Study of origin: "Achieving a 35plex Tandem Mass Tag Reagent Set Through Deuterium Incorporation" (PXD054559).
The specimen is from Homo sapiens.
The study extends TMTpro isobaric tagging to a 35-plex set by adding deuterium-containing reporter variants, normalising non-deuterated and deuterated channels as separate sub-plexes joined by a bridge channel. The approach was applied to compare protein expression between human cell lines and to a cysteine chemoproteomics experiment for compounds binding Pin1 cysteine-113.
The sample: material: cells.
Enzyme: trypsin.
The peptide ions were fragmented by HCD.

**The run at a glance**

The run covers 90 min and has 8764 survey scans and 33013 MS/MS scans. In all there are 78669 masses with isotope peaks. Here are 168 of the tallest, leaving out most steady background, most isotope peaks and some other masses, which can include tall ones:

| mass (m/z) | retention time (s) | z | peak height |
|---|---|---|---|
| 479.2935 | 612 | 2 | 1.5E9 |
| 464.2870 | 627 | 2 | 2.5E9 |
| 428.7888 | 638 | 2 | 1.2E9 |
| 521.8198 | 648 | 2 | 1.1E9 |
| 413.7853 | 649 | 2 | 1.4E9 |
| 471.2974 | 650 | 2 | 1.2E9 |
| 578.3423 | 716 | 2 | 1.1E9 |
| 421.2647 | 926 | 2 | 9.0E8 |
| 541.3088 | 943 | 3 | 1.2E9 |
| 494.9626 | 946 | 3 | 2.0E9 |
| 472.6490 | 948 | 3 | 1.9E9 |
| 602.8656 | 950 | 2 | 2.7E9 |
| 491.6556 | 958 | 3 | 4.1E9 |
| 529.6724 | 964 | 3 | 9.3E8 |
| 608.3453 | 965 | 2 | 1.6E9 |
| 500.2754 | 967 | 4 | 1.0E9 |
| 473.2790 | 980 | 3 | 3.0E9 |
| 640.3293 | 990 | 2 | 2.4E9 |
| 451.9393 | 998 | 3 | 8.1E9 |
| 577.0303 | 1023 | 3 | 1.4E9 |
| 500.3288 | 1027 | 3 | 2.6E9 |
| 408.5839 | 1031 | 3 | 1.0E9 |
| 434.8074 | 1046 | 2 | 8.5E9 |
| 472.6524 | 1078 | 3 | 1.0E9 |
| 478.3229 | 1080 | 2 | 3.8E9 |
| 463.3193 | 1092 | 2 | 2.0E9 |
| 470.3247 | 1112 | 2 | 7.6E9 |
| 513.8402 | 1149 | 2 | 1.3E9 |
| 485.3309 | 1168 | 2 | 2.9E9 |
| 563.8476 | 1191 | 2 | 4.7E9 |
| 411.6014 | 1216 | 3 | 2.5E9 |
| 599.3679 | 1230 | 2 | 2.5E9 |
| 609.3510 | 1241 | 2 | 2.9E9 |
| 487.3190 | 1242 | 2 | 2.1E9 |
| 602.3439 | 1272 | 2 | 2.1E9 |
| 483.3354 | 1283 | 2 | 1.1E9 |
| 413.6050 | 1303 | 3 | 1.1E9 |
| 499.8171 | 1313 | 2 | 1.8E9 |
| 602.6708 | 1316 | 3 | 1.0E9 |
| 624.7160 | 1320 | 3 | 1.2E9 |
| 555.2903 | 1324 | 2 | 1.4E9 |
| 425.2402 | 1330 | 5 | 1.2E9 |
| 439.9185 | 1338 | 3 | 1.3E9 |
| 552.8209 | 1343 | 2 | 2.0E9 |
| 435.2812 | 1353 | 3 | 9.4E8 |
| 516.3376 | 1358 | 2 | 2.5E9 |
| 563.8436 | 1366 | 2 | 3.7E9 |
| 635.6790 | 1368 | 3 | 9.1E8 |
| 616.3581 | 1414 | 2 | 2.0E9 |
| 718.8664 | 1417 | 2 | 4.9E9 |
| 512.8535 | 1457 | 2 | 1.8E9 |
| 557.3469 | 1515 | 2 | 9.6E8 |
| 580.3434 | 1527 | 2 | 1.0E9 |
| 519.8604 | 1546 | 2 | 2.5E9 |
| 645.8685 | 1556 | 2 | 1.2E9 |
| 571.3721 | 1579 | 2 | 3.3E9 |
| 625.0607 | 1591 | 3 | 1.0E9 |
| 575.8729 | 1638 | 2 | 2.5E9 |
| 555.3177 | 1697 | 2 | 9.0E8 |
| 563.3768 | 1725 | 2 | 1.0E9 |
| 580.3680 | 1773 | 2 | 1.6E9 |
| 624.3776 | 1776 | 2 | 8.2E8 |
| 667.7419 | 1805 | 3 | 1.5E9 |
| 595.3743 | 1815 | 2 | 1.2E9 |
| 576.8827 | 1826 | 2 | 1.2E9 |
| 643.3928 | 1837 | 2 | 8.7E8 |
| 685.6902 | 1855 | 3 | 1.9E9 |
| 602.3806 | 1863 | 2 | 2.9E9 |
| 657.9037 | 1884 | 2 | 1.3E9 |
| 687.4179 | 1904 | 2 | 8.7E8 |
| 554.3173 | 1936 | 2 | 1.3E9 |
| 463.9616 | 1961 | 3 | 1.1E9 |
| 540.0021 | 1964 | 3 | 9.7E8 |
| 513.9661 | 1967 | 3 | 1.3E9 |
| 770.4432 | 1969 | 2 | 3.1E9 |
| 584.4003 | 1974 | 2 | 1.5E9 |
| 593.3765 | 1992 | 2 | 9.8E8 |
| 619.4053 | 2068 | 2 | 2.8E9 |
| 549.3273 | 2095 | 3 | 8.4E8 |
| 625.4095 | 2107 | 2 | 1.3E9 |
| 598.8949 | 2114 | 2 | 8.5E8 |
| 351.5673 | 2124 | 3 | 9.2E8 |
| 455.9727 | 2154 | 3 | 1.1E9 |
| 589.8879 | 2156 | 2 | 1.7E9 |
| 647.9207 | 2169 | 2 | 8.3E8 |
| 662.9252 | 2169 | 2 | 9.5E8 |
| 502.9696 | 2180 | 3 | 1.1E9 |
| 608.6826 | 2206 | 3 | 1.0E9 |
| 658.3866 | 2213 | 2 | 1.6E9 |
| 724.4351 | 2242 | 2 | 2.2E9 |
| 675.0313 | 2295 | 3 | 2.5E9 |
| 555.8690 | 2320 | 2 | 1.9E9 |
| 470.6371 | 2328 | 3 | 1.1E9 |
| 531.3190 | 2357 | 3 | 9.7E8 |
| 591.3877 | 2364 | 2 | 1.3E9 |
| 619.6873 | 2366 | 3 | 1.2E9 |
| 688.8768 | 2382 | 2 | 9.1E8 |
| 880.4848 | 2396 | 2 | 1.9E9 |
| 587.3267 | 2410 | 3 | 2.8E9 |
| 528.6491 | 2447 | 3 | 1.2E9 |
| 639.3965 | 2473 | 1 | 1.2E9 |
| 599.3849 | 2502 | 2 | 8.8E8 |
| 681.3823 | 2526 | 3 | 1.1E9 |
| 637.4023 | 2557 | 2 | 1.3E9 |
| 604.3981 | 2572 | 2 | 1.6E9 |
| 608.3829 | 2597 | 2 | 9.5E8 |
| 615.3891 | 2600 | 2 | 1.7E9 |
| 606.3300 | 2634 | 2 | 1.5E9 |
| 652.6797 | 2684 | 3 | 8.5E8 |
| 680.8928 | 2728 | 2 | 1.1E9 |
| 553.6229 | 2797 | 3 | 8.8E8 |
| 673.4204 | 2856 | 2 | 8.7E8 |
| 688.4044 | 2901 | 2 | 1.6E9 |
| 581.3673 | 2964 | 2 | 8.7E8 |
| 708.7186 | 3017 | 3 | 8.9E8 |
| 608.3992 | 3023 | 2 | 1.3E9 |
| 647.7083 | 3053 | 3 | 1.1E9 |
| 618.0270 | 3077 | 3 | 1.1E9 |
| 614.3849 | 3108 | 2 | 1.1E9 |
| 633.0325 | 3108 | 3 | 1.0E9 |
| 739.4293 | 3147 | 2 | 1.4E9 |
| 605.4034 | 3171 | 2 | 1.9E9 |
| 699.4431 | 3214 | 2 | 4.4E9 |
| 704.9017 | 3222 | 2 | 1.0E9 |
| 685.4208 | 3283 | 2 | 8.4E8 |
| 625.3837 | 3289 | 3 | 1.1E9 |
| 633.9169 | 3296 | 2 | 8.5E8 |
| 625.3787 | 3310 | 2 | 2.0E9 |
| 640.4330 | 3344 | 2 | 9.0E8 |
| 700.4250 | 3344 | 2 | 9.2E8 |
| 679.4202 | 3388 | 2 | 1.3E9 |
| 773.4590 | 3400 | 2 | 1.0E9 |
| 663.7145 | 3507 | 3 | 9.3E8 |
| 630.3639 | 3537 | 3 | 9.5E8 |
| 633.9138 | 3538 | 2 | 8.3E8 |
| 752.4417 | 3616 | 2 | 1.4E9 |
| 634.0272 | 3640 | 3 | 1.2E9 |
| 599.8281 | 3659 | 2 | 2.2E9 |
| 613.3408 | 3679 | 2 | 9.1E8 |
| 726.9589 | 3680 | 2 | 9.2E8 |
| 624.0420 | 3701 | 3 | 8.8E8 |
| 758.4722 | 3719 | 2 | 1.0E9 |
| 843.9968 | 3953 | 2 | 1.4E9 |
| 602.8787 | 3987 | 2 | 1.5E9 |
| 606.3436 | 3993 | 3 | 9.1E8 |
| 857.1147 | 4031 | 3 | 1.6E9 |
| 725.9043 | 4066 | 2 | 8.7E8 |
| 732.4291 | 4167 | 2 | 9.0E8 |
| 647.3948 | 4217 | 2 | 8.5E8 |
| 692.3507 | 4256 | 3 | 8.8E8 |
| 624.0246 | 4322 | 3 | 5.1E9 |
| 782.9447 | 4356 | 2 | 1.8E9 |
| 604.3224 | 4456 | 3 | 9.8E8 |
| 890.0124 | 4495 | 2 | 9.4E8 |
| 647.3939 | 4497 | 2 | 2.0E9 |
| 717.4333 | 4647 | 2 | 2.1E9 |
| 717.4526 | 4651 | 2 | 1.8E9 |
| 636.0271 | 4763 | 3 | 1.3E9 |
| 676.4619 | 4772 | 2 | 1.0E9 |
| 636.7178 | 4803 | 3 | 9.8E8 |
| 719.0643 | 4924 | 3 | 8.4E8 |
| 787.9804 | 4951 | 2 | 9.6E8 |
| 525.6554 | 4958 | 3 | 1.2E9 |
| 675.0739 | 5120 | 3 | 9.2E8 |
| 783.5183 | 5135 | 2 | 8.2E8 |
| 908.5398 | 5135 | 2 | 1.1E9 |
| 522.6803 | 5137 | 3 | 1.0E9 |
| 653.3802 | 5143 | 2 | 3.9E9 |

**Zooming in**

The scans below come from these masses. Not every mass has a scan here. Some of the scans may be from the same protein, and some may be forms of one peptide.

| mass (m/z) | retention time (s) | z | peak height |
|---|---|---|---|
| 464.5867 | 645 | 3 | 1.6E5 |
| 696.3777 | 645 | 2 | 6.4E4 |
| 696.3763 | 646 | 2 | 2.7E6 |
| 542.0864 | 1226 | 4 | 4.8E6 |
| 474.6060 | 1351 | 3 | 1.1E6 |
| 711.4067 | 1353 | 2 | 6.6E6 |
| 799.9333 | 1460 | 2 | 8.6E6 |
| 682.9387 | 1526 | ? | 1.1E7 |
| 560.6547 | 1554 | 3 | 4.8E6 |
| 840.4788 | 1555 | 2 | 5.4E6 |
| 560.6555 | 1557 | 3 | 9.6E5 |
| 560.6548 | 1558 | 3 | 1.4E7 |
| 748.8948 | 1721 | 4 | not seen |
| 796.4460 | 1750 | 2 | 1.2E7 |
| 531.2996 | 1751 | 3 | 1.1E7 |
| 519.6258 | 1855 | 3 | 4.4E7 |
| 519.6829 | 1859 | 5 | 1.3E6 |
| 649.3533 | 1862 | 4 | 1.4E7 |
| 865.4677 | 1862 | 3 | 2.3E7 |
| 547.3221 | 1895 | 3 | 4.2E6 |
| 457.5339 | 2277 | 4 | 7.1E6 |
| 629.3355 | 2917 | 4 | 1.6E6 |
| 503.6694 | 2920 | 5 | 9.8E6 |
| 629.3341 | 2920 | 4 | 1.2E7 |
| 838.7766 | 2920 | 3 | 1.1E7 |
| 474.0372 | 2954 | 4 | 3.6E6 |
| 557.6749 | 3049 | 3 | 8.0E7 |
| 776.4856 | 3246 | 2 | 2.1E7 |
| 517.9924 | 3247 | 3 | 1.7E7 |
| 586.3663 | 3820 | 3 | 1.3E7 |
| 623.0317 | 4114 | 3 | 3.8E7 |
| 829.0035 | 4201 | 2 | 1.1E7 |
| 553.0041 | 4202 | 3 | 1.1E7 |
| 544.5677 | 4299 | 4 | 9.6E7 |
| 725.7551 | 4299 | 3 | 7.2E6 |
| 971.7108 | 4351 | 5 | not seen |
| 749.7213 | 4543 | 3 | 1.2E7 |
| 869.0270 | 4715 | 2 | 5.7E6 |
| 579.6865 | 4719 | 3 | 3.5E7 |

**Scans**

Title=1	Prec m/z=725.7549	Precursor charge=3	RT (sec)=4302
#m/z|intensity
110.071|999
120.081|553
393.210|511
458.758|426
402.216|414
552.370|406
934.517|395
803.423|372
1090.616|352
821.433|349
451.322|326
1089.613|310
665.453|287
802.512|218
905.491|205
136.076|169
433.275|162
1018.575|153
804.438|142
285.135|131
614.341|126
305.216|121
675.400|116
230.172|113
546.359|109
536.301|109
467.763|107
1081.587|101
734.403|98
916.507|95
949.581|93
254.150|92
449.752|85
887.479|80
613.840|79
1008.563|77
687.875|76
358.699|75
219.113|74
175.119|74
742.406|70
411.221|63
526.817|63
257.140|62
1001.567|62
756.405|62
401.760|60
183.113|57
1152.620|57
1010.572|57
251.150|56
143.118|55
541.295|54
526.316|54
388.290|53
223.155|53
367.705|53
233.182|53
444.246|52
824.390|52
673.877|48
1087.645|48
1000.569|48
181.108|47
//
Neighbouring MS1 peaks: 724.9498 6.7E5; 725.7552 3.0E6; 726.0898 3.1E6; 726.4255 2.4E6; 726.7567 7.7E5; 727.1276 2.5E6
Explained peaks:
* 451.32 = y1
* 552.37 = y2
* 665.45 = y3
* 802.51 = y4
* 401.76 = y4(2+)
* 949.58 = y5
* 433.28 = b1
* 546.36 = b2
* 675.40 = b3
* 804.44 = b4
* 905.49 = b5
* 1018.58 = b6
* 1089.61 = b7
* 613.84 = b8(2+)
* 887.48 = b5-18
* 1000.57 = b6-18
* 223.16 = internal-HL-28
* 251.15 = internal-HL
* 257.14 = internal-HF-28
* 285.14 = internal-HF
* 110.07 = immonium H
* 120.08 = immonium F
* 305.22 = tag ion
* 1090.62 = b7 isotope
Proposed sequence: (+304.21)-QIEETLAHFHLTK(+304.21), probability 99%
Protein: Hexokinase-1 (HK1, P19367)

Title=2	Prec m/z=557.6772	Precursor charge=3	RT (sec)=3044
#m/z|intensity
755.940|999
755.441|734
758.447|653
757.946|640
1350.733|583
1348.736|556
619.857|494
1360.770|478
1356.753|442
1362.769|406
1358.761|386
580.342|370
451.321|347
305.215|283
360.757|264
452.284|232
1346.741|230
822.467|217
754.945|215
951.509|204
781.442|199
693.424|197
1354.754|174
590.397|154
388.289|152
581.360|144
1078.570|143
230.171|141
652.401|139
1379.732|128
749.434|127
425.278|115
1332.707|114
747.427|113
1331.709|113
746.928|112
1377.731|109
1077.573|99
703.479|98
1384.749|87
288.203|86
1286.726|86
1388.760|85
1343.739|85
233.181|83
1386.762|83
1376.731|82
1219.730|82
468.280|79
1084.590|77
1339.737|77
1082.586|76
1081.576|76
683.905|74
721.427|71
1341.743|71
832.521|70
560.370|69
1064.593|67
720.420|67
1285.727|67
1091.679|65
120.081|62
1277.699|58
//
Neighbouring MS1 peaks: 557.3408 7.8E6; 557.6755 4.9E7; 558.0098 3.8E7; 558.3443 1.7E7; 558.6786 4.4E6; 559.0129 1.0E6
Explained peaks:
* 451.32 = y1
* 360.76 = y3(2+)
* 425.28 = y4(2+)
* 1091.68 = y6
* 1219.73 = y7
* 452.28 = b1
* 580.34 = b2
* 693.42 = b3
* 822.47 = b4
* 951.51 = b5
* 1064.59 = b6
* 590.40 = y2-17
* 703.48 = y3-17
* 832.52 = y4-17
* 120.08 = immonium F
* 305.22 = tag ion
Proposed sequence: (+304.21)-FQLEELRK(+304.21), probability 99%
Protein: Ataxin-2-like protein (ATXN2L, Q8WWM7)

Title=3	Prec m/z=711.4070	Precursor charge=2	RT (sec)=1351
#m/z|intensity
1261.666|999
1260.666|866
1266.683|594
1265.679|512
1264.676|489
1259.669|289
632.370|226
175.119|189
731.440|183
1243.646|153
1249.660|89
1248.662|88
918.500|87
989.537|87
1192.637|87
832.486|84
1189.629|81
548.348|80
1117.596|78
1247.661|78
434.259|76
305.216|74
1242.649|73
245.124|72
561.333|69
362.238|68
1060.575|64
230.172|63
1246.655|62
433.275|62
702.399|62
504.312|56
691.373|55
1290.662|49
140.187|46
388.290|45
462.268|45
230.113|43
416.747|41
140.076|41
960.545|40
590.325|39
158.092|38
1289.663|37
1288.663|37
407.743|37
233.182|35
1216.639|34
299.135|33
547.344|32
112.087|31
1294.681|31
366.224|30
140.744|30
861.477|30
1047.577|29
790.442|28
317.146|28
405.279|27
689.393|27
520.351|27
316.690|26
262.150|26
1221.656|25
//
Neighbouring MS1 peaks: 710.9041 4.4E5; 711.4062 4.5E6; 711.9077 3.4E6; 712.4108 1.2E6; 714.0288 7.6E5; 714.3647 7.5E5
Explained peaks:
* 175.12 = y1
* 262.15 = y2
* 462.27 = y4
* 590.33 = y5
* 691.37 = y6
* 790.44 = y7
* 861.48 = y8
* 918.50 = y9
* 989.54 = y10
* 1060.58 = y11
* 362.24 = b1
* 433.28 = b2
* 504.31 = b3
* 561.33 = b4
* 632.37 = b5
* 731.44 = b6
* 832.49 = b7
* 960.55 = b8
* 1047.58 = b9
* 158.09 = y1-17
* 245.12 = y2-17
* 405.28 = a2
* 702.40 = precursor-18(2+)
* 299.14 = internal-TQS-18
* 317.15 = internal-TQS
* 112.09 = immonium R-17
* 305.22 = tag ion
Proposed sequence: (+304.21)-GAAGAVTQSLSR, probability 99%
Protein: Transcription initiation factor TFIID subunit 4 (TAF4, O00268)

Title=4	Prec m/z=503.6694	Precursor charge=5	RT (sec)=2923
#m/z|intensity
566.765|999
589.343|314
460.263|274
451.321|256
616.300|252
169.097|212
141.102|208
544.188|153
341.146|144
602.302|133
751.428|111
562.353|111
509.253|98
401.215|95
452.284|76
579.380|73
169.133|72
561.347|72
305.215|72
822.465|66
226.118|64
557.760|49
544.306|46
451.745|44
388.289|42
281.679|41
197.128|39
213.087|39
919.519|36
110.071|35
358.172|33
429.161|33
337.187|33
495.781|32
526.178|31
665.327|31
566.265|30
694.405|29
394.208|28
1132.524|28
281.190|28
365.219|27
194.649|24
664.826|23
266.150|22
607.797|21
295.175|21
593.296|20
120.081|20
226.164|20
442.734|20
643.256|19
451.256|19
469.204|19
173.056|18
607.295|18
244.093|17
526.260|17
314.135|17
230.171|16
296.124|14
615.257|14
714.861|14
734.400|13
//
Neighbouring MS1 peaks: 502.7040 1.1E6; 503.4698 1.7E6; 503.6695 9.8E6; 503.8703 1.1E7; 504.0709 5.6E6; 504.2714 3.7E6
Explained peaks:
* 451.32 = y1
* 226.16 = y1(2+)
* 579.38 = y2
* 694.41 = y3
* 751.43 = y4
* 822.47 = y5
* 919.52 = y6
* 460.26 = y6(2+)
* 495.78 = y7(2+)
* 544.31 = y8(2+)
* 452.28 = b1
* 589.34 = b2
* 295.18 = b2(2+)
* 401.22 = b4(2+)
* 509.25 = b6(2+)
* 1132.52 = b7
* 566.77 = b7(2+)
* 616.30 = b8(2+)
* 664.83 = b9(2+)
* 562.35 = y2-17
* 281.68 = y2-17(2+)
* 734.40 = y4-17
* 451.26 = y6-18(2+)
* 442.73 = b5-18(2+)
* 557.76 = b7-18(2+)
* 607.30 = b8-18(2+)
* 561.35 = a2
* 141.10 = internal-PA-28
* 169.10 = internal-PA
* 169.13 = internal-VP-28
* 173.06 = internal-GD
* 197.13 = internal-VP
* 213.09 = internal-PD
* 226.12 = internal-PAG
* 244.09 = internal-DQ
* 266.15 = internal-PAP
* 296.12 = internal-PDT-18
* 314.14 = internal-PDT
* 337.19 = internal-PAPA
* 341.15 = internal-PAGD
* 365.22 = internal-PVPA
* 394.21 = internal-PAPAG
* 429.16 = internal-PDTD
* 469.20 = internal-PAGDQ
* 544.19 = internal-PDTDD
* 643.26 = internal-PDTDDV
* 110.07 = immonium H
* 120.08 = immonium F
* 305.22 = tag ion
* 607.80 = b8-18(2+) isotope
* 665.33 = b9(2+) isotope
Proposed sequence: (+304.21)-FHPDTDDVPVPAPAGDQK(+304.21), probability 99%
Protein: Nucleobindin-1 (NUCB1, Q02818)

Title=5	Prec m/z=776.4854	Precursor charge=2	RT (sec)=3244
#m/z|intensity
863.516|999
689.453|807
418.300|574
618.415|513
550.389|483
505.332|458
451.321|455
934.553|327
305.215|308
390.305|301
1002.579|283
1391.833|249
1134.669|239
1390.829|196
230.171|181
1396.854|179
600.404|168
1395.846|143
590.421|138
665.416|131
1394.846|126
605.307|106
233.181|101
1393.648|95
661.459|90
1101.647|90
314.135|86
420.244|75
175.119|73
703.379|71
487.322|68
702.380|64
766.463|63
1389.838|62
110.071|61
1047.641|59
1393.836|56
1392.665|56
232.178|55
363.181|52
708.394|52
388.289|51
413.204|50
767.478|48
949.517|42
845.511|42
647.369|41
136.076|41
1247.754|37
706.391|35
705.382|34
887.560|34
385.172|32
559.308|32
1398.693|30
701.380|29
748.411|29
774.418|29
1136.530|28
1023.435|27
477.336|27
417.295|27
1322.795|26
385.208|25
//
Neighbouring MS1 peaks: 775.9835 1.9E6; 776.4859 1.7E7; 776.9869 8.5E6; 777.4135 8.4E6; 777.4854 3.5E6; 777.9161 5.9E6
Explained peaks:
* 451.32 = y1
* 550.39 = y2
* 665.42 = y3
* 766.46 = y4
* 863.52 = y5
* 934.55 = y6
* 1047.64 = y7
* 1134.67 = y8
* 418.30 = b1
* 505.33 = b2
* 618.42 = b3
* 689.45 = b4
* 887.56 = b6
* 1002.58 = b7
* 1101.65 = b8
* 845.51 = y5-18
* 487.32 = b2-18
* 600.40 = b3-18
* 390.31 = a1
* 477.34 = a2
* 590.42 = a3
* 661.46 = a4
* 767.48 = precursor-18(2+)
* 314.14 = internal-PTD
* 385.17 = internal-APTD
* 413.20 = internal-PTDV
* 305.22 = tag ion
Proposed sequence: (+304.21)-ISLAPTDVK(+304.21), probability 99%
Protein: Ataxin-2-like protein (ATXN2L, Q8WWM7)
Looks chimeric with: (+304.21)-LLSSEDIEGMR (2+), giving y1 175.12, y3 363.18, y5 605.31, b6 949.52, y10 1136.53

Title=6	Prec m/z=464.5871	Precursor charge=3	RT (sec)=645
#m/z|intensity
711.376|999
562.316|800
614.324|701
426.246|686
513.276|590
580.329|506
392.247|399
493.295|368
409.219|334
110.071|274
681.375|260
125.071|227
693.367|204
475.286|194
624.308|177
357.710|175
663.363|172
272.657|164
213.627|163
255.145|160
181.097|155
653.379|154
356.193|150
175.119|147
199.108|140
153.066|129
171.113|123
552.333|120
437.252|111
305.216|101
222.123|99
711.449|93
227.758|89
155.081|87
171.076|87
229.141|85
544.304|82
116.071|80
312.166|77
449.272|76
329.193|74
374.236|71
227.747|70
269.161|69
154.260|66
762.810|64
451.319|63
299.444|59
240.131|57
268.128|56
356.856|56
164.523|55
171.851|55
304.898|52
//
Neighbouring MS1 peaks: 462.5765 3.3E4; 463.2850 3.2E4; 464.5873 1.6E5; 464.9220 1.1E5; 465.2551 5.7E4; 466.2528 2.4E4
Explained peaks:
* 175.12 = y1
* 329.19 = y3
* 426.25 = y4
* 213.63 = y4(2+)
* 513.28 = y5
* 614.32 = y6
* 711.38 = y7
* 356.19 = y7(2+)
* 392.25 = b1
* 493.30 = b2
* 580.33 = b3
* 681.38 = b4
* 255.15 = y2-17
* 312.17 = y3-17
* 409.22 = y4-17
* 693.37 = y7-18
* 475.29 = b2-18
* 562.32 = b3-18
* 663.36 = b4-18
* 552.33 = a3
* 653.38 = a4
* 155.08 = internal-PG
* 171.11 = internal-TP-28
* 181.10 = internal-TP-18
* 199.11 = internal-TP
* 305.22 = tag ion
Proposed sequence: (+304.21)-STSTPTSPGPR, probability 99%
Protein: Ataxin-2-like protein (ATXN2L, Q8WWM7)

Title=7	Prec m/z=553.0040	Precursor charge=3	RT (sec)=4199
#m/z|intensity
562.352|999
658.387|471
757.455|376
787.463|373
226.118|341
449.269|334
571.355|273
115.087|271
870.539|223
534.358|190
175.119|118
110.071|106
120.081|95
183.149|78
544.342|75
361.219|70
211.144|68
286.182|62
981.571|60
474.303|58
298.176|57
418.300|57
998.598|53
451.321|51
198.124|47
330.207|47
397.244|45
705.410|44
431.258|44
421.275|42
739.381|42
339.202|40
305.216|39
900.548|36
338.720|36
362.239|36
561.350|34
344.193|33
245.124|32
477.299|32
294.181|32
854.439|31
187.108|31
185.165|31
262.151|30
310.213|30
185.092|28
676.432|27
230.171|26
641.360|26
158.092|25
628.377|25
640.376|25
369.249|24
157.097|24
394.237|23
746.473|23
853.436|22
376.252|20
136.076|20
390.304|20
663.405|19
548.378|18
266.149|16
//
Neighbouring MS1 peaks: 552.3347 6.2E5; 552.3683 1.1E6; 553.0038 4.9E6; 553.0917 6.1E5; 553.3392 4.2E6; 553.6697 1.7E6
Explained peaks:
* 175.12 = y1
* 262.15 = y2
* 361.22 = y3
* 474.30 = y4
* 571.36 = y5
* 286.18 = y5(2+)
* 658.39 = y6
* 757.46 = y7
* 870.54 = y8
* 998.60 = y9
* 362.24 = b1
* 449.27 = b2
* 562.35 = b3
* 787.46 = b5
* 900.55 = b6
* 158.09 = y1-17
* 245.12 = y2-17
* 344.19 = y3-17
* 640.38 = y6-18
* 641.36 = y6-17
* 981.57 = y9-17
* 431.26 = b2-18
* 544.34 = b3-18
* 421.28 = a2
* 534.36 = a3
* 157.10 = internal-SP-28
* 183.15 = internal-LP-28
* 185.09 = internal-SP
* 187.11 = internal-VS
* 198.12 = internal-PQ-28
* 211.14 = internal-LP
* 226.12 = internal-PQ
* 298.18 = internal-SLP
* 310.21 = internal-PIV
* 339.20 = internal-LPQ
* 397.24 = internal-LVSP
* 305.22 = tag ion
Proposed sequence: (+304.21)-GSLPQLVSPIVSR, probability 99%
Protein: Multiple PDZ domain protein (MPDZ, O75970)

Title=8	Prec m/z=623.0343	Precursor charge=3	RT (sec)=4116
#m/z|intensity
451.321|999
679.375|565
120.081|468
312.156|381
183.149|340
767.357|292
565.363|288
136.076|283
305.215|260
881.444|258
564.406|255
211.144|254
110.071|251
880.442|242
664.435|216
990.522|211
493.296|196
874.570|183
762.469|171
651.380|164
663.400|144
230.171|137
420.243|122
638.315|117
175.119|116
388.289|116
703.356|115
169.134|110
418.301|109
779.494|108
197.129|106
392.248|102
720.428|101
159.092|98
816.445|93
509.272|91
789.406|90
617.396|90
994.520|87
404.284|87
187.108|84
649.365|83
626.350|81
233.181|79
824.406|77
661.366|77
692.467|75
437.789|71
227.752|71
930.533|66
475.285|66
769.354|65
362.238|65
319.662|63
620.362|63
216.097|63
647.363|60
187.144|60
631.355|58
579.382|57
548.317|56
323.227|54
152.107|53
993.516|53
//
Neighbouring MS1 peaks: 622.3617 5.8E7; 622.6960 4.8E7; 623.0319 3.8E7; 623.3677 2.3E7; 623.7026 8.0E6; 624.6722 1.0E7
Explained peaks:
* 451.32 = y1
* 565.36 = y2
* 664.44 = y3
* 874.57 = y5
* 437.79 = y5(2+)
* 362.24 = b1
* 509.27 = b2
* 638.32 = b3
* 767.36 = b4
* 880.44 = b5
* 703.36 = b4-64
* 816.45 = b5-64
* 305.22 = tag ion
* 881.44 = b5 isotope
Proposed sequence: (+304.21)-GM(+15.99)EELIPLVNK(+304.21), probability 99%
Protein: Dynamin-2 (DNM2, P50570)

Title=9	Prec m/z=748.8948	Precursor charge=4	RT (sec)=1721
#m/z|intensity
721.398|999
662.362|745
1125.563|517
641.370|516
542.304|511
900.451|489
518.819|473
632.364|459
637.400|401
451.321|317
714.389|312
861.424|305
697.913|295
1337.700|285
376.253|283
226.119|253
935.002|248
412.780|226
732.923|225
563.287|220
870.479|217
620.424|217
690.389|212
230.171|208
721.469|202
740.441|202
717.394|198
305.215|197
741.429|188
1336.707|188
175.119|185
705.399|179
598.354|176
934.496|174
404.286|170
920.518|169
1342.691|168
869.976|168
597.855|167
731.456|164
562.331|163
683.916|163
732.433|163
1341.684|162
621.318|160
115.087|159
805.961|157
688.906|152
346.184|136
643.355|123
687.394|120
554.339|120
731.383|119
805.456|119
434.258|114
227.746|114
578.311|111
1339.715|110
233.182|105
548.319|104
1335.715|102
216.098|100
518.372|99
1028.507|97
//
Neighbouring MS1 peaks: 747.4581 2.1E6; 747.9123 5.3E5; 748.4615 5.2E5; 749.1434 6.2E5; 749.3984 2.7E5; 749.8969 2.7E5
Explained peaks:
* 175.12 = y1
* 346.18 = y3
* 542.30 = y5
* 643.36 = y6
* 714.39 = y7
* 900.45 = y9
* 1028.51 = y10
* 1125.56 = y11
* 563.29 = y11(2+)
* 412.78 = b2(2+)
* 518.82 = b4(2+)
* 554.34 = b5(2+)
* 597.86 = b6(2+)
* 641.37 = b7(2+)
* 697.91 = b8(2+)
* 741.43 = b9(2+)
* 805.46 = b10(2+)
* 869.98 = b11(2+)
* 934.50 = b12(2+)
* 632.36 = b7-18(2+)
* 688.91 = b8-18(2+)
* 732.43 = b9-18(2+)
* 732.92 = b9-17(2+)
* 216.10 = internal-SQ
* 226.12 = internal-PQ
* 305.22 = tag ion
* 598.35 = b6(2+) isotope
* 805.96 = b10(2+) isotope
* 870.48 = b11(2+) isotope
* 935.00 = b12(2+) isotope
Proposed sequence: (+304.21)-SK(+304.21)PDASSISQEEPQGEATPVGNR, probability 99%
Protein: Zinc finger and SCAN domain-containing protein 5A (ZSCAN5A, Q9BUG6) (or a close relative)

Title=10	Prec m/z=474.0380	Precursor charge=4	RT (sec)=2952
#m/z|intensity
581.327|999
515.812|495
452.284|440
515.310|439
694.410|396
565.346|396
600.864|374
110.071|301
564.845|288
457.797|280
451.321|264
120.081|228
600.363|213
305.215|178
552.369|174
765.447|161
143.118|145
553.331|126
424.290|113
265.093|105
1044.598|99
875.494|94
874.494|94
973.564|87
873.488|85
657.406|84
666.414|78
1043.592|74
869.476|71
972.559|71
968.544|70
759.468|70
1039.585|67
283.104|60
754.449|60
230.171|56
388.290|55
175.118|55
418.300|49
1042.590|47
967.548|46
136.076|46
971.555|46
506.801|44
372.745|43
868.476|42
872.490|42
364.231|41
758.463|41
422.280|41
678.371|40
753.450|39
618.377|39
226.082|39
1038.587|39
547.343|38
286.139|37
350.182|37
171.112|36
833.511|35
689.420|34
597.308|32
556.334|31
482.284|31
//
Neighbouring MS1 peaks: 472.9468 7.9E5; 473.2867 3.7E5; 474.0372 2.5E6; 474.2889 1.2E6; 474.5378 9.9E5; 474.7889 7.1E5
Explained peaks:
* 451.32 = y1
* 372.75 = y3(2+)
* 422.28 = y4(2+)
* 457.80 = y5(2+)
* 515.31 = y6(2+)
* 564.85 = y7(2+)
* 600.36 = y8(2+)
* 452.28 = b1
* 581.33 = b2
* 694.41 = b3
* 765.45 = b4
* 364.23 = y3-17(2+)
* 506.80 = y6-17(2+)
* 556.33 = y7-17(2+)
* 424.29 = a1
* 553.33 = a2
* 666.41 = a3
* 143.12 = internal-AV-28
* 171.11 = internal-AV
* 286.14 = internal-AVD
* 110.07 = immonium H
* 120.08 = immonium F
* 305.22 = tag ion
* 515.81 = y6(2+) isotope
* 565.35 = y7(2+) isotope
Proposed sequence: (+304.21)-FELAVDAVHRK(+304.21), probability 99%
Protein: Ataxin-2-like protein (ATXN2L, Q8WWM7)

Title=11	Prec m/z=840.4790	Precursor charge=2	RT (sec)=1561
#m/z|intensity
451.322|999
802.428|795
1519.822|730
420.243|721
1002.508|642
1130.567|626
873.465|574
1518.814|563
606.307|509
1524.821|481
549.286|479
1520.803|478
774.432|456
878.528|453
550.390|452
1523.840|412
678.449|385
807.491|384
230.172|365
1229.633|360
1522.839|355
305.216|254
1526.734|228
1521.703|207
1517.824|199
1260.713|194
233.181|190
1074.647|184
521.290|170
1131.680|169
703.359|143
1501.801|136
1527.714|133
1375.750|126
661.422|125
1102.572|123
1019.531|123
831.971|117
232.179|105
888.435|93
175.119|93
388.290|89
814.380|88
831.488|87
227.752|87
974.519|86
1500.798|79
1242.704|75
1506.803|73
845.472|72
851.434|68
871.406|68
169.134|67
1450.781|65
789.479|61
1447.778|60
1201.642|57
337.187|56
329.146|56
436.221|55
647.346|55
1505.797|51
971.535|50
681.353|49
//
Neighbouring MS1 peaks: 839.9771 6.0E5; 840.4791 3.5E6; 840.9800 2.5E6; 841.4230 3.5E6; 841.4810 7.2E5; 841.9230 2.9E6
Explained peaks:
* 451.32 = y1
* 550.39 = y2
* 678.45 = y3
* 807.49 = y4
* 878.53 = y5
* 1074.65 = y7
* 1131.68 = y8
* 1260.71 = y9
* 420.24 = b1
* 549.29 = b2
* 606.31 = b3
* 703.36 = b4
* 802.43 = b5
* 873.47 = b6
* 1002.51 = b7
* 1130.57 = b8
* 1229.63 = b9
* 661.42 = y3-17
* 789.48 = y4-18
* 1242.70 = y9-18
* 521.29 = a2
* 774.43 = a5
* 845.47 = a6
* 974.52 = a7
* 1102.57 = a8
* 1201.64 = a9
* 831.97 = precursor-17(2+)
* 329.15 = internal-AEQ
* 305.22 = tag ion
Proposed sequence: (+304.21)-DEGPVAEQVK(+304.21), probability 99%
Protein: Ataxin-2-like protein (ATXN2L, Q8WWM7)

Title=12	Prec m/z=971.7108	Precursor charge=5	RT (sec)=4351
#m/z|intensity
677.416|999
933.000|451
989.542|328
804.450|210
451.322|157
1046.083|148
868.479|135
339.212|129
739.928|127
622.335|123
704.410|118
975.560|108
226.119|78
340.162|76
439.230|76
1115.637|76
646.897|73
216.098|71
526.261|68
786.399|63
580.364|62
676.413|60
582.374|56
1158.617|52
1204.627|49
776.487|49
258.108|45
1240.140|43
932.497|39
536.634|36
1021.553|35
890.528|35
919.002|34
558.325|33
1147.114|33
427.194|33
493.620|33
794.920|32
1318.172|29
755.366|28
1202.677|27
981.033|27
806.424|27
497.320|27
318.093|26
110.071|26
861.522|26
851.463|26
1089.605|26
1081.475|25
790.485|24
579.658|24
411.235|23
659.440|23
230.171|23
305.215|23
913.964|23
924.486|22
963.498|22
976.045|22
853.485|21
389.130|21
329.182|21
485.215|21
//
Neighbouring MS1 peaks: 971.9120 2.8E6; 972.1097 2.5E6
Explained peaks:
* 451.32 = y1
* 580.36 = y2
* 677.42 = y3
* 339.21 = y3(2+)
* 776.49 = y4
* 890.53 = y5
* 1115.64 = y7
* 558.33 = y7(2+)
* 1202.68 = y8
* 497.32 = b3(2+)
* 582.37 = b5(2+)
* 646.90 = b6(2+)
* 704.41 = b7(2+)
* 739.93 = b8(2+)
* 804.45 = b9(2+)
* 868.48 = b10(2+)
* 933.00 = b11(2+)
* 989.54 = b12(2+)
* 1046.08 = b13(2+)
* 1089.61 = b14(2+)
* 1147.11 = b15(2+)
* 1204.63 = b16(2+)
* 1240.14 = b17(2+)
* 924.49 = b11-17(2+)
* 981.03 = b12-17(2+)
* 1318.17 = b19-18(2+)
* 216.10 = internal-SQ
* 226.12 = internal-PQ
* 258.11 = internal-EQ
* 318.09 = internal-SDD
* 329.18 = internal-SQI
* 340.16 = internal-PQN
* 389.13 = internal-SDDA
* 427.19 = internal-SPQN
* 439.23 = internal-PQNV
* 305.22 = tag ion
Proposed sequence: (+304.21)-K(+304.21)QQGLEDAEQELLSDDASSVSQIQSQTQSPQNVPEK(+304.21), probability 99%
Protein: Gamma-adducin (ADD3, Q9UEY8)

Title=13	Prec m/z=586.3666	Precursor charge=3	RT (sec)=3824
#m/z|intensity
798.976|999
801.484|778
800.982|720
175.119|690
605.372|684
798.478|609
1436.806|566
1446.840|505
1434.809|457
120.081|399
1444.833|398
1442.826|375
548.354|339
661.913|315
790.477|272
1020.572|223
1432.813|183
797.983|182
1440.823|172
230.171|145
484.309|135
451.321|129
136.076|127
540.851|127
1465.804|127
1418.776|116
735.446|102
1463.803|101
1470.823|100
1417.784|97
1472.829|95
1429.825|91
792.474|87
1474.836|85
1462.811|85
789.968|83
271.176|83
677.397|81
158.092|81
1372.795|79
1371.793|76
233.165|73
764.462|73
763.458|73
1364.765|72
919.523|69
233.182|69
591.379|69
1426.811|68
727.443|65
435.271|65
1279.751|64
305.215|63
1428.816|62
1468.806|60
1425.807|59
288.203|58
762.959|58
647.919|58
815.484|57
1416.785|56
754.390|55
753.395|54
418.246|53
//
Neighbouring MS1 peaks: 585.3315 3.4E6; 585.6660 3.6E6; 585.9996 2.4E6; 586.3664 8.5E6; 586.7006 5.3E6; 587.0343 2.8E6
Explained peaks:
* 175.12 = y1
* 288.20 = y2
* 435.27 = y3
* 548.35 = y4
* 677.40 = y5
* 790.48 = y6
* 919.52 = y7
* 1020.57 = y8
* 484.31 = b3(2+)
* 540.85 = b4(2+)
* 605.37 = b5(2+)
* 661.91 = b6(2+)
* 735.45 = b7(2+)
* 158.09 = y1-17
* 271.18 = y2-17
* 418.25 = y3-17
* 120.08 = immonium F
* 305.22 = tag ion
Proposed sequence: (+304.21)-K(+304.21)TELEIFIR, probability 99%
Protein: Ubiquitin carboxyl-terminal hydrolase 33 (USP33, Q8TEY7)

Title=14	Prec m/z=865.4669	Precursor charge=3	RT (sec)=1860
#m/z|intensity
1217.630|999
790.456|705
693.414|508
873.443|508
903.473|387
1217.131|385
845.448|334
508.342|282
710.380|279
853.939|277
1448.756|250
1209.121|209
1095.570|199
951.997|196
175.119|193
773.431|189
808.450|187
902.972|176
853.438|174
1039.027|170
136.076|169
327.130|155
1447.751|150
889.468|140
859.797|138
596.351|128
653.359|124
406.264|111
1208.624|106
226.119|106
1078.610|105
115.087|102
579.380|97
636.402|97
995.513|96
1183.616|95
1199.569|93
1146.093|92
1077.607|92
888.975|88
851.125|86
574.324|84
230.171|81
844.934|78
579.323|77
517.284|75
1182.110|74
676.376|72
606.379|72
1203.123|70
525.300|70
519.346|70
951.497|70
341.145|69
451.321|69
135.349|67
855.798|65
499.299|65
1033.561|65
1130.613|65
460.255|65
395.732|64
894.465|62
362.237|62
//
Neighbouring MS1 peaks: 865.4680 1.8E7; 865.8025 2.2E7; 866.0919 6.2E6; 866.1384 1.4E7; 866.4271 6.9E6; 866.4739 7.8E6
Explained peaks:
* 175.12 = y1
* 499.30 = y5
* 596.35 = y6
* 395.73 = y8(2+)
* 1077.61 = y11
* 1447.75 = y15
* 406.26 = b1
* 519.35 = b2
* 606.38 = b3
* 693.41 = b4
* 790.46 = b5
* 574.32 = b8(2+)
* 853.44 = b14(2+)
* 902.97 = b15(2+)
* 951.50 = b16(2+)
* 579.32 = y6-17
* 676.38 = y7-17
* 773.43 = y8-17
* 1130.61 = b8-17
* 894.47 = b15-17(2+)
* 859.80 = precursor-17(3+)
* 460.26 = internal-PPPPA
* 853.94 = b14(2+) isotope
* 1078.61 = y11 isotope
* 1448.76 = y15 isotope
Proposed sequence: (+304.21)-TLSSPSNRPSGETSVPPPPAVGR, probability 99%
Protein: Ataxin-2-like protein (ATXN2L, Q8WWM7)
Looks chimeric with: (+304.21)-GYQGYPGGDYSGGPQDGGAGK(+304.21) (3+), giving y1 451.32, y2 508.34, b2 525.30, y3 579.38, y4 636.40, b3 653.36, b4 710.38, y6 808.45, b5 873.44, y8 1033.56, b9 1199.57

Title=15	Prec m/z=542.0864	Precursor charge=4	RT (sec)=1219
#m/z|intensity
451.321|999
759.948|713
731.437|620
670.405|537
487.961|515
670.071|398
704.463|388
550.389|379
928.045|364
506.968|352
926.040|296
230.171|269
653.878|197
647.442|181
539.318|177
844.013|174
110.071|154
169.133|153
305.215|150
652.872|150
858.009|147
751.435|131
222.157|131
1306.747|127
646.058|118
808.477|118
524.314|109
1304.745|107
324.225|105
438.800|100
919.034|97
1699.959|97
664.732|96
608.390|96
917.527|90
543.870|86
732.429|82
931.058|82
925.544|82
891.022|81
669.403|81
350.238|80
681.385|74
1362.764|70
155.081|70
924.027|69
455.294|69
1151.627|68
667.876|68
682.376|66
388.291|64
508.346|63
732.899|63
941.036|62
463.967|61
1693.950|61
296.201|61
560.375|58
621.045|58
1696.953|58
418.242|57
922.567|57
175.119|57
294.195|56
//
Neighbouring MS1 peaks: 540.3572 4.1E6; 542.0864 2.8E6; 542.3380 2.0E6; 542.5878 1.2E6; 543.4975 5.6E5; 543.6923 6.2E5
Explained peaks:
* 451.32 = y1
* 550.39 = y2
* 647.44 = y3
* 324.23 = y3(2+)
* 704.46 = y4
* 731.44 = b7(2+)
* 487.96 = b7(3+)
* 759.95 = b8(2+)
* 506.97 = b8(3+)
* 808.48 = b9(2+)
* 539.32 = b9(3+)
* 858.01 = b10(2+)
* 438.80 = b2-17(2+)
* 543.87 = b4-17(2+)
* 608.39 = b5-17(2+)
* 751.44 = b8-17(2+)
* 155.08 = internal-GP
* 305.22 = tag ion
Proposed sequence: (+304.21)-K(+304.21)RPLENDGPVK(+304.21), probability 90%
Protein: DNA mismatch repair protein Msh3 (MSH3, P20585)

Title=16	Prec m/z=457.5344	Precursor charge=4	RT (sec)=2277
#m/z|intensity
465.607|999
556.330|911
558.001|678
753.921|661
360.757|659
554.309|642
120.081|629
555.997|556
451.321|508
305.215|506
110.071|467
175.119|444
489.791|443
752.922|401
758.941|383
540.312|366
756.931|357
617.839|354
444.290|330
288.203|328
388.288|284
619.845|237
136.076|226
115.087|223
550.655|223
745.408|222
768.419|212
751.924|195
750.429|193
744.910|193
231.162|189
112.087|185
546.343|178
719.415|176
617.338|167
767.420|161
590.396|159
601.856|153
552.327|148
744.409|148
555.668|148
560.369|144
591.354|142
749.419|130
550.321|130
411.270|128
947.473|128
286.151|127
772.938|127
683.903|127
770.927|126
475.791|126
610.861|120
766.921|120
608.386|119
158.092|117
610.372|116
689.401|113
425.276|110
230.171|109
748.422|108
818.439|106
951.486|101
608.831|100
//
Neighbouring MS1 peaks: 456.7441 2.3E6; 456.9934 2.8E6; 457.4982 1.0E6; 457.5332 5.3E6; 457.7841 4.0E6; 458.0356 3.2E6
Against scan 2, the neutral mass is about 156.10 Da heavier. The peaks in common include scan 2's y1, y3(2+) and y4(2+). Shifted by that mass: that scan's b1 to 608.39 (b2 here).
Explained peaks:
* 451.32 = y1
* 360.76 = y3(2+)
* 425.28 = y4(2+)
* 546.34 = y6(2+)
* 610.37 = y7(2+)
* 683.90 = y8(2+)
* 231.16 = b1(2+)
* 608.39 = b2
* 489.79 = b5(2+)
* 554.31 = b6(2+)
* 610.86 = b7(2+)
* 590.40 = y2-17
* 591.35 = b2-17
* 719.42 = b3-17
* 601.86 = b7-18(2+)
* 112.09 = immonium R-17
* 120.08 = immonium F
* 305.22 = tag ion
Proposed sequence: (+304.21)-RFQLEELRK(+304.21), probability 99%
Protein: Ataxin-2-like protein (ATXN2L, Q8WWM7)

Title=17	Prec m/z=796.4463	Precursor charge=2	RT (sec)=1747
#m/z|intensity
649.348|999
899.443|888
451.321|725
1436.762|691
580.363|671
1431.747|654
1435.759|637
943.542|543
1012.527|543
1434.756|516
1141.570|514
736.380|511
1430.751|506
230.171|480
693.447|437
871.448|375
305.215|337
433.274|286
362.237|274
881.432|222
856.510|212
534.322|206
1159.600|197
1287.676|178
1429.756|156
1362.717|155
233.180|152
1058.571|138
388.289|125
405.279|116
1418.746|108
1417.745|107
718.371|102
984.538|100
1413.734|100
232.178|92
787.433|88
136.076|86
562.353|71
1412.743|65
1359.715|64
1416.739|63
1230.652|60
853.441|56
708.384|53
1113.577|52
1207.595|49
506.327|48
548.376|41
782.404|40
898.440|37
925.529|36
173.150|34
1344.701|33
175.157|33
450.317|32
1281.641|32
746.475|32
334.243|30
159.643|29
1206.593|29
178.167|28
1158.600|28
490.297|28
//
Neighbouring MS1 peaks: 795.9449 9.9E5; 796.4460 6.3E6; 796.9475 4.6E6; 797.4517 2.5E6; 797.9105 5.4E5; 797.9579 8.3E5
Explained peaks:
* 451.32 = y1
* 580.36 = y2
* 693.45 = y3
* 856.51 = y4
* 943.54 = y5
* 1058.57 = y6
* 1230.65 = y8
* 362.24 = b1
* 433.27 = b2
* 534.32 = b3
* 649.35 = b4
* 736.38 = b5
* 899.44 = b6
* 1012.53 = b7
* 1141.57 = b8
* 562.35 = y2-18
* 925.53 = y5-18
* 718.37 = b5-18
* 881.43 = b6-18
* 334.24 = a1
* 405.28 = a2
* 506.33 = a3
* 708.38 = a5
* 871.45 = a6
* 984.54 = a7
* 1113.58 = a8
* 787.43 = precursor-18(2+)
* 136.08 = immonium Y
* 305.22 = tag ion
Proposed sequence: (+304.21)-GATDSYIEK(+304.21), probability 99%
Protein: DNA-directed RNA polymerase III subunit RPC2 (POLR3B, Q9NW08)

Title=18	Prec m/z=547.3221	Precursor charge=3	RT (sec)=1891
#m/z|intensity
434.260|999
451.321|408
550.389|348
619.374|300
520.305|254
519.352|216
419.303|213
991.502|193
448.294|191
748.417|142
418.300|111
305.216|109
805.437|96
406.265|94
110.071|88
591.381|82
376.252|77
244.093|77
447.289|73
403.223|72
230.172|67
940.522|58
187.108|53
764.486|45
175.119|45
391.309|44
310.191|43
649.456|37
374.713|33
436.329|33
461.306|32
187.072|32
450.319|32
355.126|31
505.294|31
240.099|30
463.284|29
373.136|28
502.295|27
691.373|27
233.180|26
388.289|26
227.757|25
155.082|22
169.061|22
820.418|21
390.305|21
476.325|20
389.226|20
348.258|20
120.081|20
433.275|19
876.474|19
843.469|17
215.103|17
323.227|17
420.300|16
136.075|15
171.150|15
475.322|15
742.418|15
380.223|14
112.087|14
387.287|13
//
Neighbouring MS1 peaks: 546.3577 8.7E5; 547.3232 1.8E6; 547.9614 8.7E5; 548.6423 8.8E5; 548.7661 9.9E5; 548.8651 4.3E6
Explained peaks:
* 451.32 = y1
* 550.39 = y2
* 649.46 = y3
* 764.49 = y4
* 376.25 = b1
* 463.28 = b2
* 520.31 = b3
* 619.37 = b4
* 748.42 = b5
* 805.44 = b6
* 876.47 = b7
* 991.50 = b8
* 502.30 = b3-18
* 348.26 = a1
* 591.38 = a4
* 244.09 = internal-GAD
* 373.14 = internal-EGAD
* 305.22 = tag ion
Proposed sequence: (+304.21)-ASGVEGADVVK(+304.21), probability 99%
Protein: Hexokinase-1 (HK1, P19367)

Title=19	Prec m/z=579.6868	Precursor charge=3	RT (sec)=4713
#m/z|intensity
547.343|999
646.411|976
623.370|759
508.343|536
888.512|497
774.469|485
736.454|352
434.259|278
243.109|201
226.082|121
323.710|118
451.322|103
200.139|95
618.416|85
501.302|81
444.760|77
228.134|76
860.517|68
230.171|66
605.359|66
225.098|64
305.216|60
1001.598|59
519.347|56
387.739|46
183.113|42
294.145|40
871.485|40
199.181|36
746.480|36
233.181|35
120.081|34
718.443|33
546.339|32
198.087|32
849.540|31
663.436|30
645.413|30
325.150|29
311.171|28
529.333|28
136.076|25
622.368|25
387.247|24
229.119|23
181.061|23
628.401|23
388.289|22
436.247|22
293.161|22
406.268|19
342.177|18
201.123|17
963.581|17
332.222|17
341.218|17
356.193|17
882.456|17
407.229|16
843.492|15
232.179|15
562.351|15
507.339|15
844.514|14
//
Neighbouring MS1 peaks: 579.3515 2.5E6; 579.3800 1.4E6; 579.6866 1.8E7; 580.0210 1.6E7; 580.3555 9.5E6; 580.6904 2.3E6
Explained peaks:
* 451.32 = y1
* 508.34 = y2
* 623.37 = y3
* 736.45 = y4
* 849.54 = y5
* 963.58 = y6
* 434.26 = b1
* 547.34 = b2
* 646.41 = b3
* 774.47 = b4
* 888.51 = b5
* 1001.60 = b6
* 605.36 = y3-18
* 718.44 = y4-18
* 529.33 = b2-18
* 628.40 = b3-18
* 871.49 = b5-17
* 519.35 = a2
* 618.42 = a3
* 746.48 = a4
* 860.52 = a5
* 200.14 = internal-VQ-28
* 201.12 = internal-LD-28
* 228.13 = internal-VQ
* 229.12 = internal-LD
* 243.11 = internal-QN
* 341.22 = internal-LVQ
* 342.18 = internal-VQN
* 356.19 = internal-QNL
* 305.22 = tag ion
Proposed sequence: (+304.21)-ELVQNLLDGK(+304.21), probability 99%
Protein: Transcription initiation factor TFIID subunit 4 (TAF4, O00268)

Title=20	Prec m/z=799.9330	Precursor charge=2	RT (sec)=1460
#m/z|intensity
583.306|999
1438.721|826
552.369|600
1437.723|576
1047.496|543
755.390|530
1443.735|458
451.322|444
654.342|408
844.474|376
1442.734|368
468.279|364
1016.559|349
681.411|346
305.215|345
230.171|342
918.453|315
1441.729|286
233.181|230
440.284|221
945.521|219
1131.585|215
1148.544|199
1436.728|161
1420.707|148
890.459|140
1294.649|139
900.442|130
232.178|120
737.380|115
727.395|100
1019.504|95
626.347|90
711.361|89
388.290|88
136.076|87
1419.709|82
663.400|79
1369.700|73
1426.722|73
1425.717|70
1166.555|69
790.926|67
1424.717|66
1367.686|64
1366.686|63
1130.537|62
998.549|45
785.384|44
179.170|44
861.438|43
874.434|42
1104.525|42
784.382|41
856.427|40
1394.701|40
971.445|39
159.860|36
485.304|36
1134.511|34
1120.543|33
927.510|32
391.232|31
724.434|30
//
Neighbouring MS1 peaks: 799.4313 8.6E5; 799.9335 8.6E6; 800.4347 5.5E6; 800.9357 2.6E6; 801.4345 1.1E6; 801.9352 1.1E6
Explained peaks:
* 451.32 = y1
* 552.37 = y2
* 681.41 = y3
* 844.47 = y4
* 945.52 = y5
* 1016.56 = y6
* 1131.59 = y7
* 468.28 = b1
* 583.31 = b2
* 654.34 = b3
* 755.39 = b4
* 918.45 = b5
* 1047.50 = b6
* 1148.54 = b7
* 663.40 = y3-18
* 927.51 = y5-18
* 998.55 = y6-18
* 737.38 = b4-18
* 900.44 = b5-18
* 1130.54 = b7-18
* 440.28 = a1
* 626.35 = a3
* 727.40 = a4
* 890.46 = a5
* 1019.50 = a6
* 1120.54 = a7
* 790.93 = precursor-18(2+)
* 136.08 = immonium Y
* 305.22 = tag ion
Proposed sequence: (+304.21)-YDATYETK(+304.21), probability 99%
Protein: Cofilin-1 (CFL1, P23528) (or a close relative)

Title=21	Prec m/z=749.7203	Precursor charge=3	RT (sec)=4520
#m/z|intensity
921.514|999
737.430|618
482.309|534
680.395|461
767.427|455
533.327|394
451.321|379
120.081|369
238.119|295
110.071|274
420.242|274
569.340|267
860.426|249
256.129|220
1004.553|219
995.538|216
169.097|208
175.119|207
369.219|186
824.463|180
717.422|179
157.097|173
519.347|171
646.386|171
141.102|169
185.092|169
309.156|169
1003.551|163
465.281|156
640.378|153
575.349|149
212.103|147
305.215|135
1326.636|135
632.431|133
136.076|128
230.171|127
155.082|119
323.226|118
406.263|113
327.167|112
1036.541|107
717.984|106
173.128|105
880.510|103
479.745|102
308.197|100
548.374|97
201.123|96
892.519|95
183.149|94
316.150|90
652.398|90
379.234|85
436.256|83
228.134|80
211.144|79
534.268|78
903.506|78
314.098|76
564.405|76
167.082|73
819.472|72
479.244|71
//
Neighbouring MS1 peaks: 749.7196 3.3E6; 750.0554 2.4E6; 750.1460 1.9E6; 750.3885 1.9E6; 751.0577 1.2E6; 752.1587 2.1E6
Explained peaks:
* 175.12 = y1
* 482.31 = y4
* 569.34 = y5
* 640.38 = y6
* 737.43 = y7
* 369.22 = y7(2+)
* 824.46 = y8
* 921.51 = y9
* 1036.54 = y10
* 420.24 = b1
* 533.33 = b2
* 680.40 = b3
* 767.43 = b4
* 880.51 = b5
* 995.54 = b6
* 1326.64 = b9
* 465.28 = y4-17
* 903.51 = y9-18
* 652.40 = a3
* 141.10 = internal-PA-28
* 157.10 = internal-PS-28
* 167.08 = internal-PS-18
* 169.10 = internal-PA
* 173.13 = internal-SL-28
* 183.15 = internal-PL-28
* 185.09 = internal-PS
* 201.12 = internal-SL
* 211.14 = internal-PL
* 238.12 = internal-SPA-18
* 256.13 = internal-SPA
* 308.20 = internal-PPL
* 316.15 = internal-SLD
* 120.08 = immonium F
* 305.22 = tag ion
Proposed sequence: (+304.21)-DLFSLDSEDPSPASPPLR, probability 99%
Protein: PAXIP1-associated glutamate-rich protein 1 (PAGR1, Q9BTK6)

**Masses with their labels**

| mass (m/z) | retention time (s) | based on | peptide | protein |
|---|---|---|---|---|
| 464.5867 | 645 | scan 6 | (+304.21)-STSTPTSPGPR | ATXN2L |
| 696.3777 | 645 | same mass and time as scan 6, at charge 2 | (+304.21)-STSTPTSPGPR | ATXN2L |
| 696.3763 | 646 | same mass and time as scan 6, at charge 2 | (+304.21)-STSTPTSPGPR | ATXN2L |
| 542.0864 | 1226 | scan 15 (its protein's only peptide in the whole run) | (+304.21)-K(+304.21)RPLENDGPVK(+304.21) | MSH3 (rests on one peptide) |
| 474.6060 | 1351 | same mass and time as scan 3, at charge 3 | (+304.21)-GAAGAVTQSLSR | TAF4 |
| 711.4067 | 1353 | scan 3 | (+304.21)-GAAGAVTQSLSR | TAF4 |
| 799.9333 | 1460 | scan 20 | (+304.21)-YDATYETK(+304.21) | CFL1 (or a close relative) |
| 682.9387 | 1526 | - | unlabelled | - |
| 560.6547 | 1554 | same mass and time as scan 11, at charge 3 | (+304.21)-DEGPVAEQVK(+304.21) | ATXN2L |
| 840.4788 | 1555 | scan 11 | (+304.21)-DEGPVAEQVK(+304.21) | ATXN2L |
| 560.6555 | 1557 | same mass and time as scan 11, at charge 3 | (+304.21)-DEGPVAEQVK(+304.21) | ATXN2L |
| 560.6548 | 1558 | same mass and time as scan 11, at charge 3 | (+304.21)-DEGPVAEQVK(+304.21) | ATXN2L |
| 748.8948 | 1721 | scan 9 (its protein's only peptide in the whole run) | (+304.21)-SK(+304.21)PDASSISQEEPQGEATPVGNR | ZSCAN5A (or a close relative) (rests on one peptide) |
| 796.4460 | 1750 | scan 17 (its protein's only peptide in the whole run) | (+304.21)-GATDSYIEK(+304.21) | POLR3B (rests on one peptide) |
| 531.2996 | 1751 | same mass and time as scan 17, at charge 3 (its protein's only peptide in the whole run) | (+304.21)-GATDSYIEK(+304.21) | POLR3B (rests on one peptide) |
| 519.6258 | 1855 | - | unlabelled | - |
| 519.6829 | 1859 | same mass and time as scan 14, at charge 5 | (+304.21)-TLSSPSNRPSGETSVPPPPAVGR | ATXN2L |
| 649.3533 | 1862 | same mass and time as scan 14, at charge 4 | (+304.21)-TLSSPSNRPSGETSVPPPPAVGR | ATXN2L |
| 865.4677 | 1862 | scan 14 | (+304.21)-TLSSPSNRPSGETSVPPPPAVGR | ATXN2L |
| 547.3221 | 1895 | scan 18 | (+304.21)-ASGVEGADVVK(+304.21) | HK1 |
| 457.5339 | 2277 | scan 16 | (+304.21)-RFQLEELRK(+304.21) | ATXN2L |
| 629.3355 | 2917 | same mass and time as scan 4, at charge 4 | (+304.21)-FHPDTDDVPVPAPAGDQK(+304.21) | NUCB1 |
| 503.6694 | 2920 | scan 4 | (+304.21)-FHPDTDDVPVPAPAGDQK(+304.21) | NUCB1 |
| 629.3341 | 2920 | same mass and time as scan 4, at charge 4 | (+304.21)-FHPDTDDVPVPAPAGDQK(+304.21) | NUCB1 |
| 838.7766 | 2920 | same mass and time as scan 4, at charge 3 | (+304.21)-FHPDTDDVPVPAPAGDQK(+304.21) | NUCB1 |
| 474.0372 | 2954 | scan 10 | (+304.21)-FELAVDAVHRK(+304.21) | ATXN2L |
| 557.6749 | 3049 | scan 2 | (+304.21)-FQLEELRK(+304.21) | ATXN2L |
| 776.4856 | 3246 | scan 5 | (+304.21)-ISLAPTDVK(+304.21) | ATXN2L |
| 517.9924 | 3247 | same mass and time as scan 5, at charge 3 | (+304.21)-ISLAPTDVK(+304.21) | ATXN2L |
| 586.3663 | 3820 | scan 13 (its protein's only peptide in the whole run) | (+304.21)-K(+304.21)TELEIFIR | USP33 (rests on one peptide) |
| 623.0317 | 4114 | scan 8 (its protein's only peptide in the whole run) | (+304.21)-GM(+15.99)EELIPLVNK(+304.21) | DNM2 (rests on one peptide) |
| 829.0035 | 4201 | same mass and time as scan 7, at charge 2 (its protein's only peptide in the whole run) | (+304.21)-GSLPQLVSPIVSR | MPDZ (rests on one peptide) |
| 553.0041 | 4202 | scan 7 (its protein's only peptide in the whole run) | (+304.21)-GSLPQLVSPIVSR | MPDZ (rests on one peptide) |
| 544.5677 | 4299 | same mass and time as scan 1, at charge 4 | (+304.21)-QIEETLAHFHLTK(+304.21) | HK1 |
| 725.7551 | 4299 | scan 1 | (+304.21)-QIEETLAHFHLTK(+304.21) | HK1 |
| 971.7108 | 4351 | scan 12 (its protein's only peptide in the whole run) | (+304.21)-K(+304.21)QQGLEDAEQELLSDDASSVSQIQSQTQSPQNVPEK(+304.21) | ADD3 (rests on one peptide) |
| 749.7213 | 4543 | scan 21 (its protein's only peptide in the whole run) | (+304.21)-DLFSLDSEDPSPASPPLR | PAGR1 (rests on one peptide) |
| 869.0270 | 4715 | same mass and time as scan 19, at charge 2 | (+304.21)-ELVQNLLDGK(+304.21) | TAF4 |
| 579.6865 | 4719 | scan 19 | (+304.21)-ELVQNLLDGK(+304.21) | TAF4 |

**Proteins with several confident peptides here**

- Scans 1 and 18: 2 peptides of Hexokinase-1 (HK1, P19367). These scans cover residues 177-187 and 469-481 of its 917 residues.
- Scans 2, 5, 6, 10, 11, 14 and 16: 7 peptides of Ataxin-2-like protein (ATXN2L, Q8WWM7). These scans cover residues 156-166, 421-443, 499-507, 539-547, 646-655 and 678-688 of its 1075 residues.
- Scans 3 and 19: 2 peptides of Transcription initiation factor TFIID subunit 4 (TAF4, O00268). These scans cover residues 403-414 and 622-631 of its 1085 residues.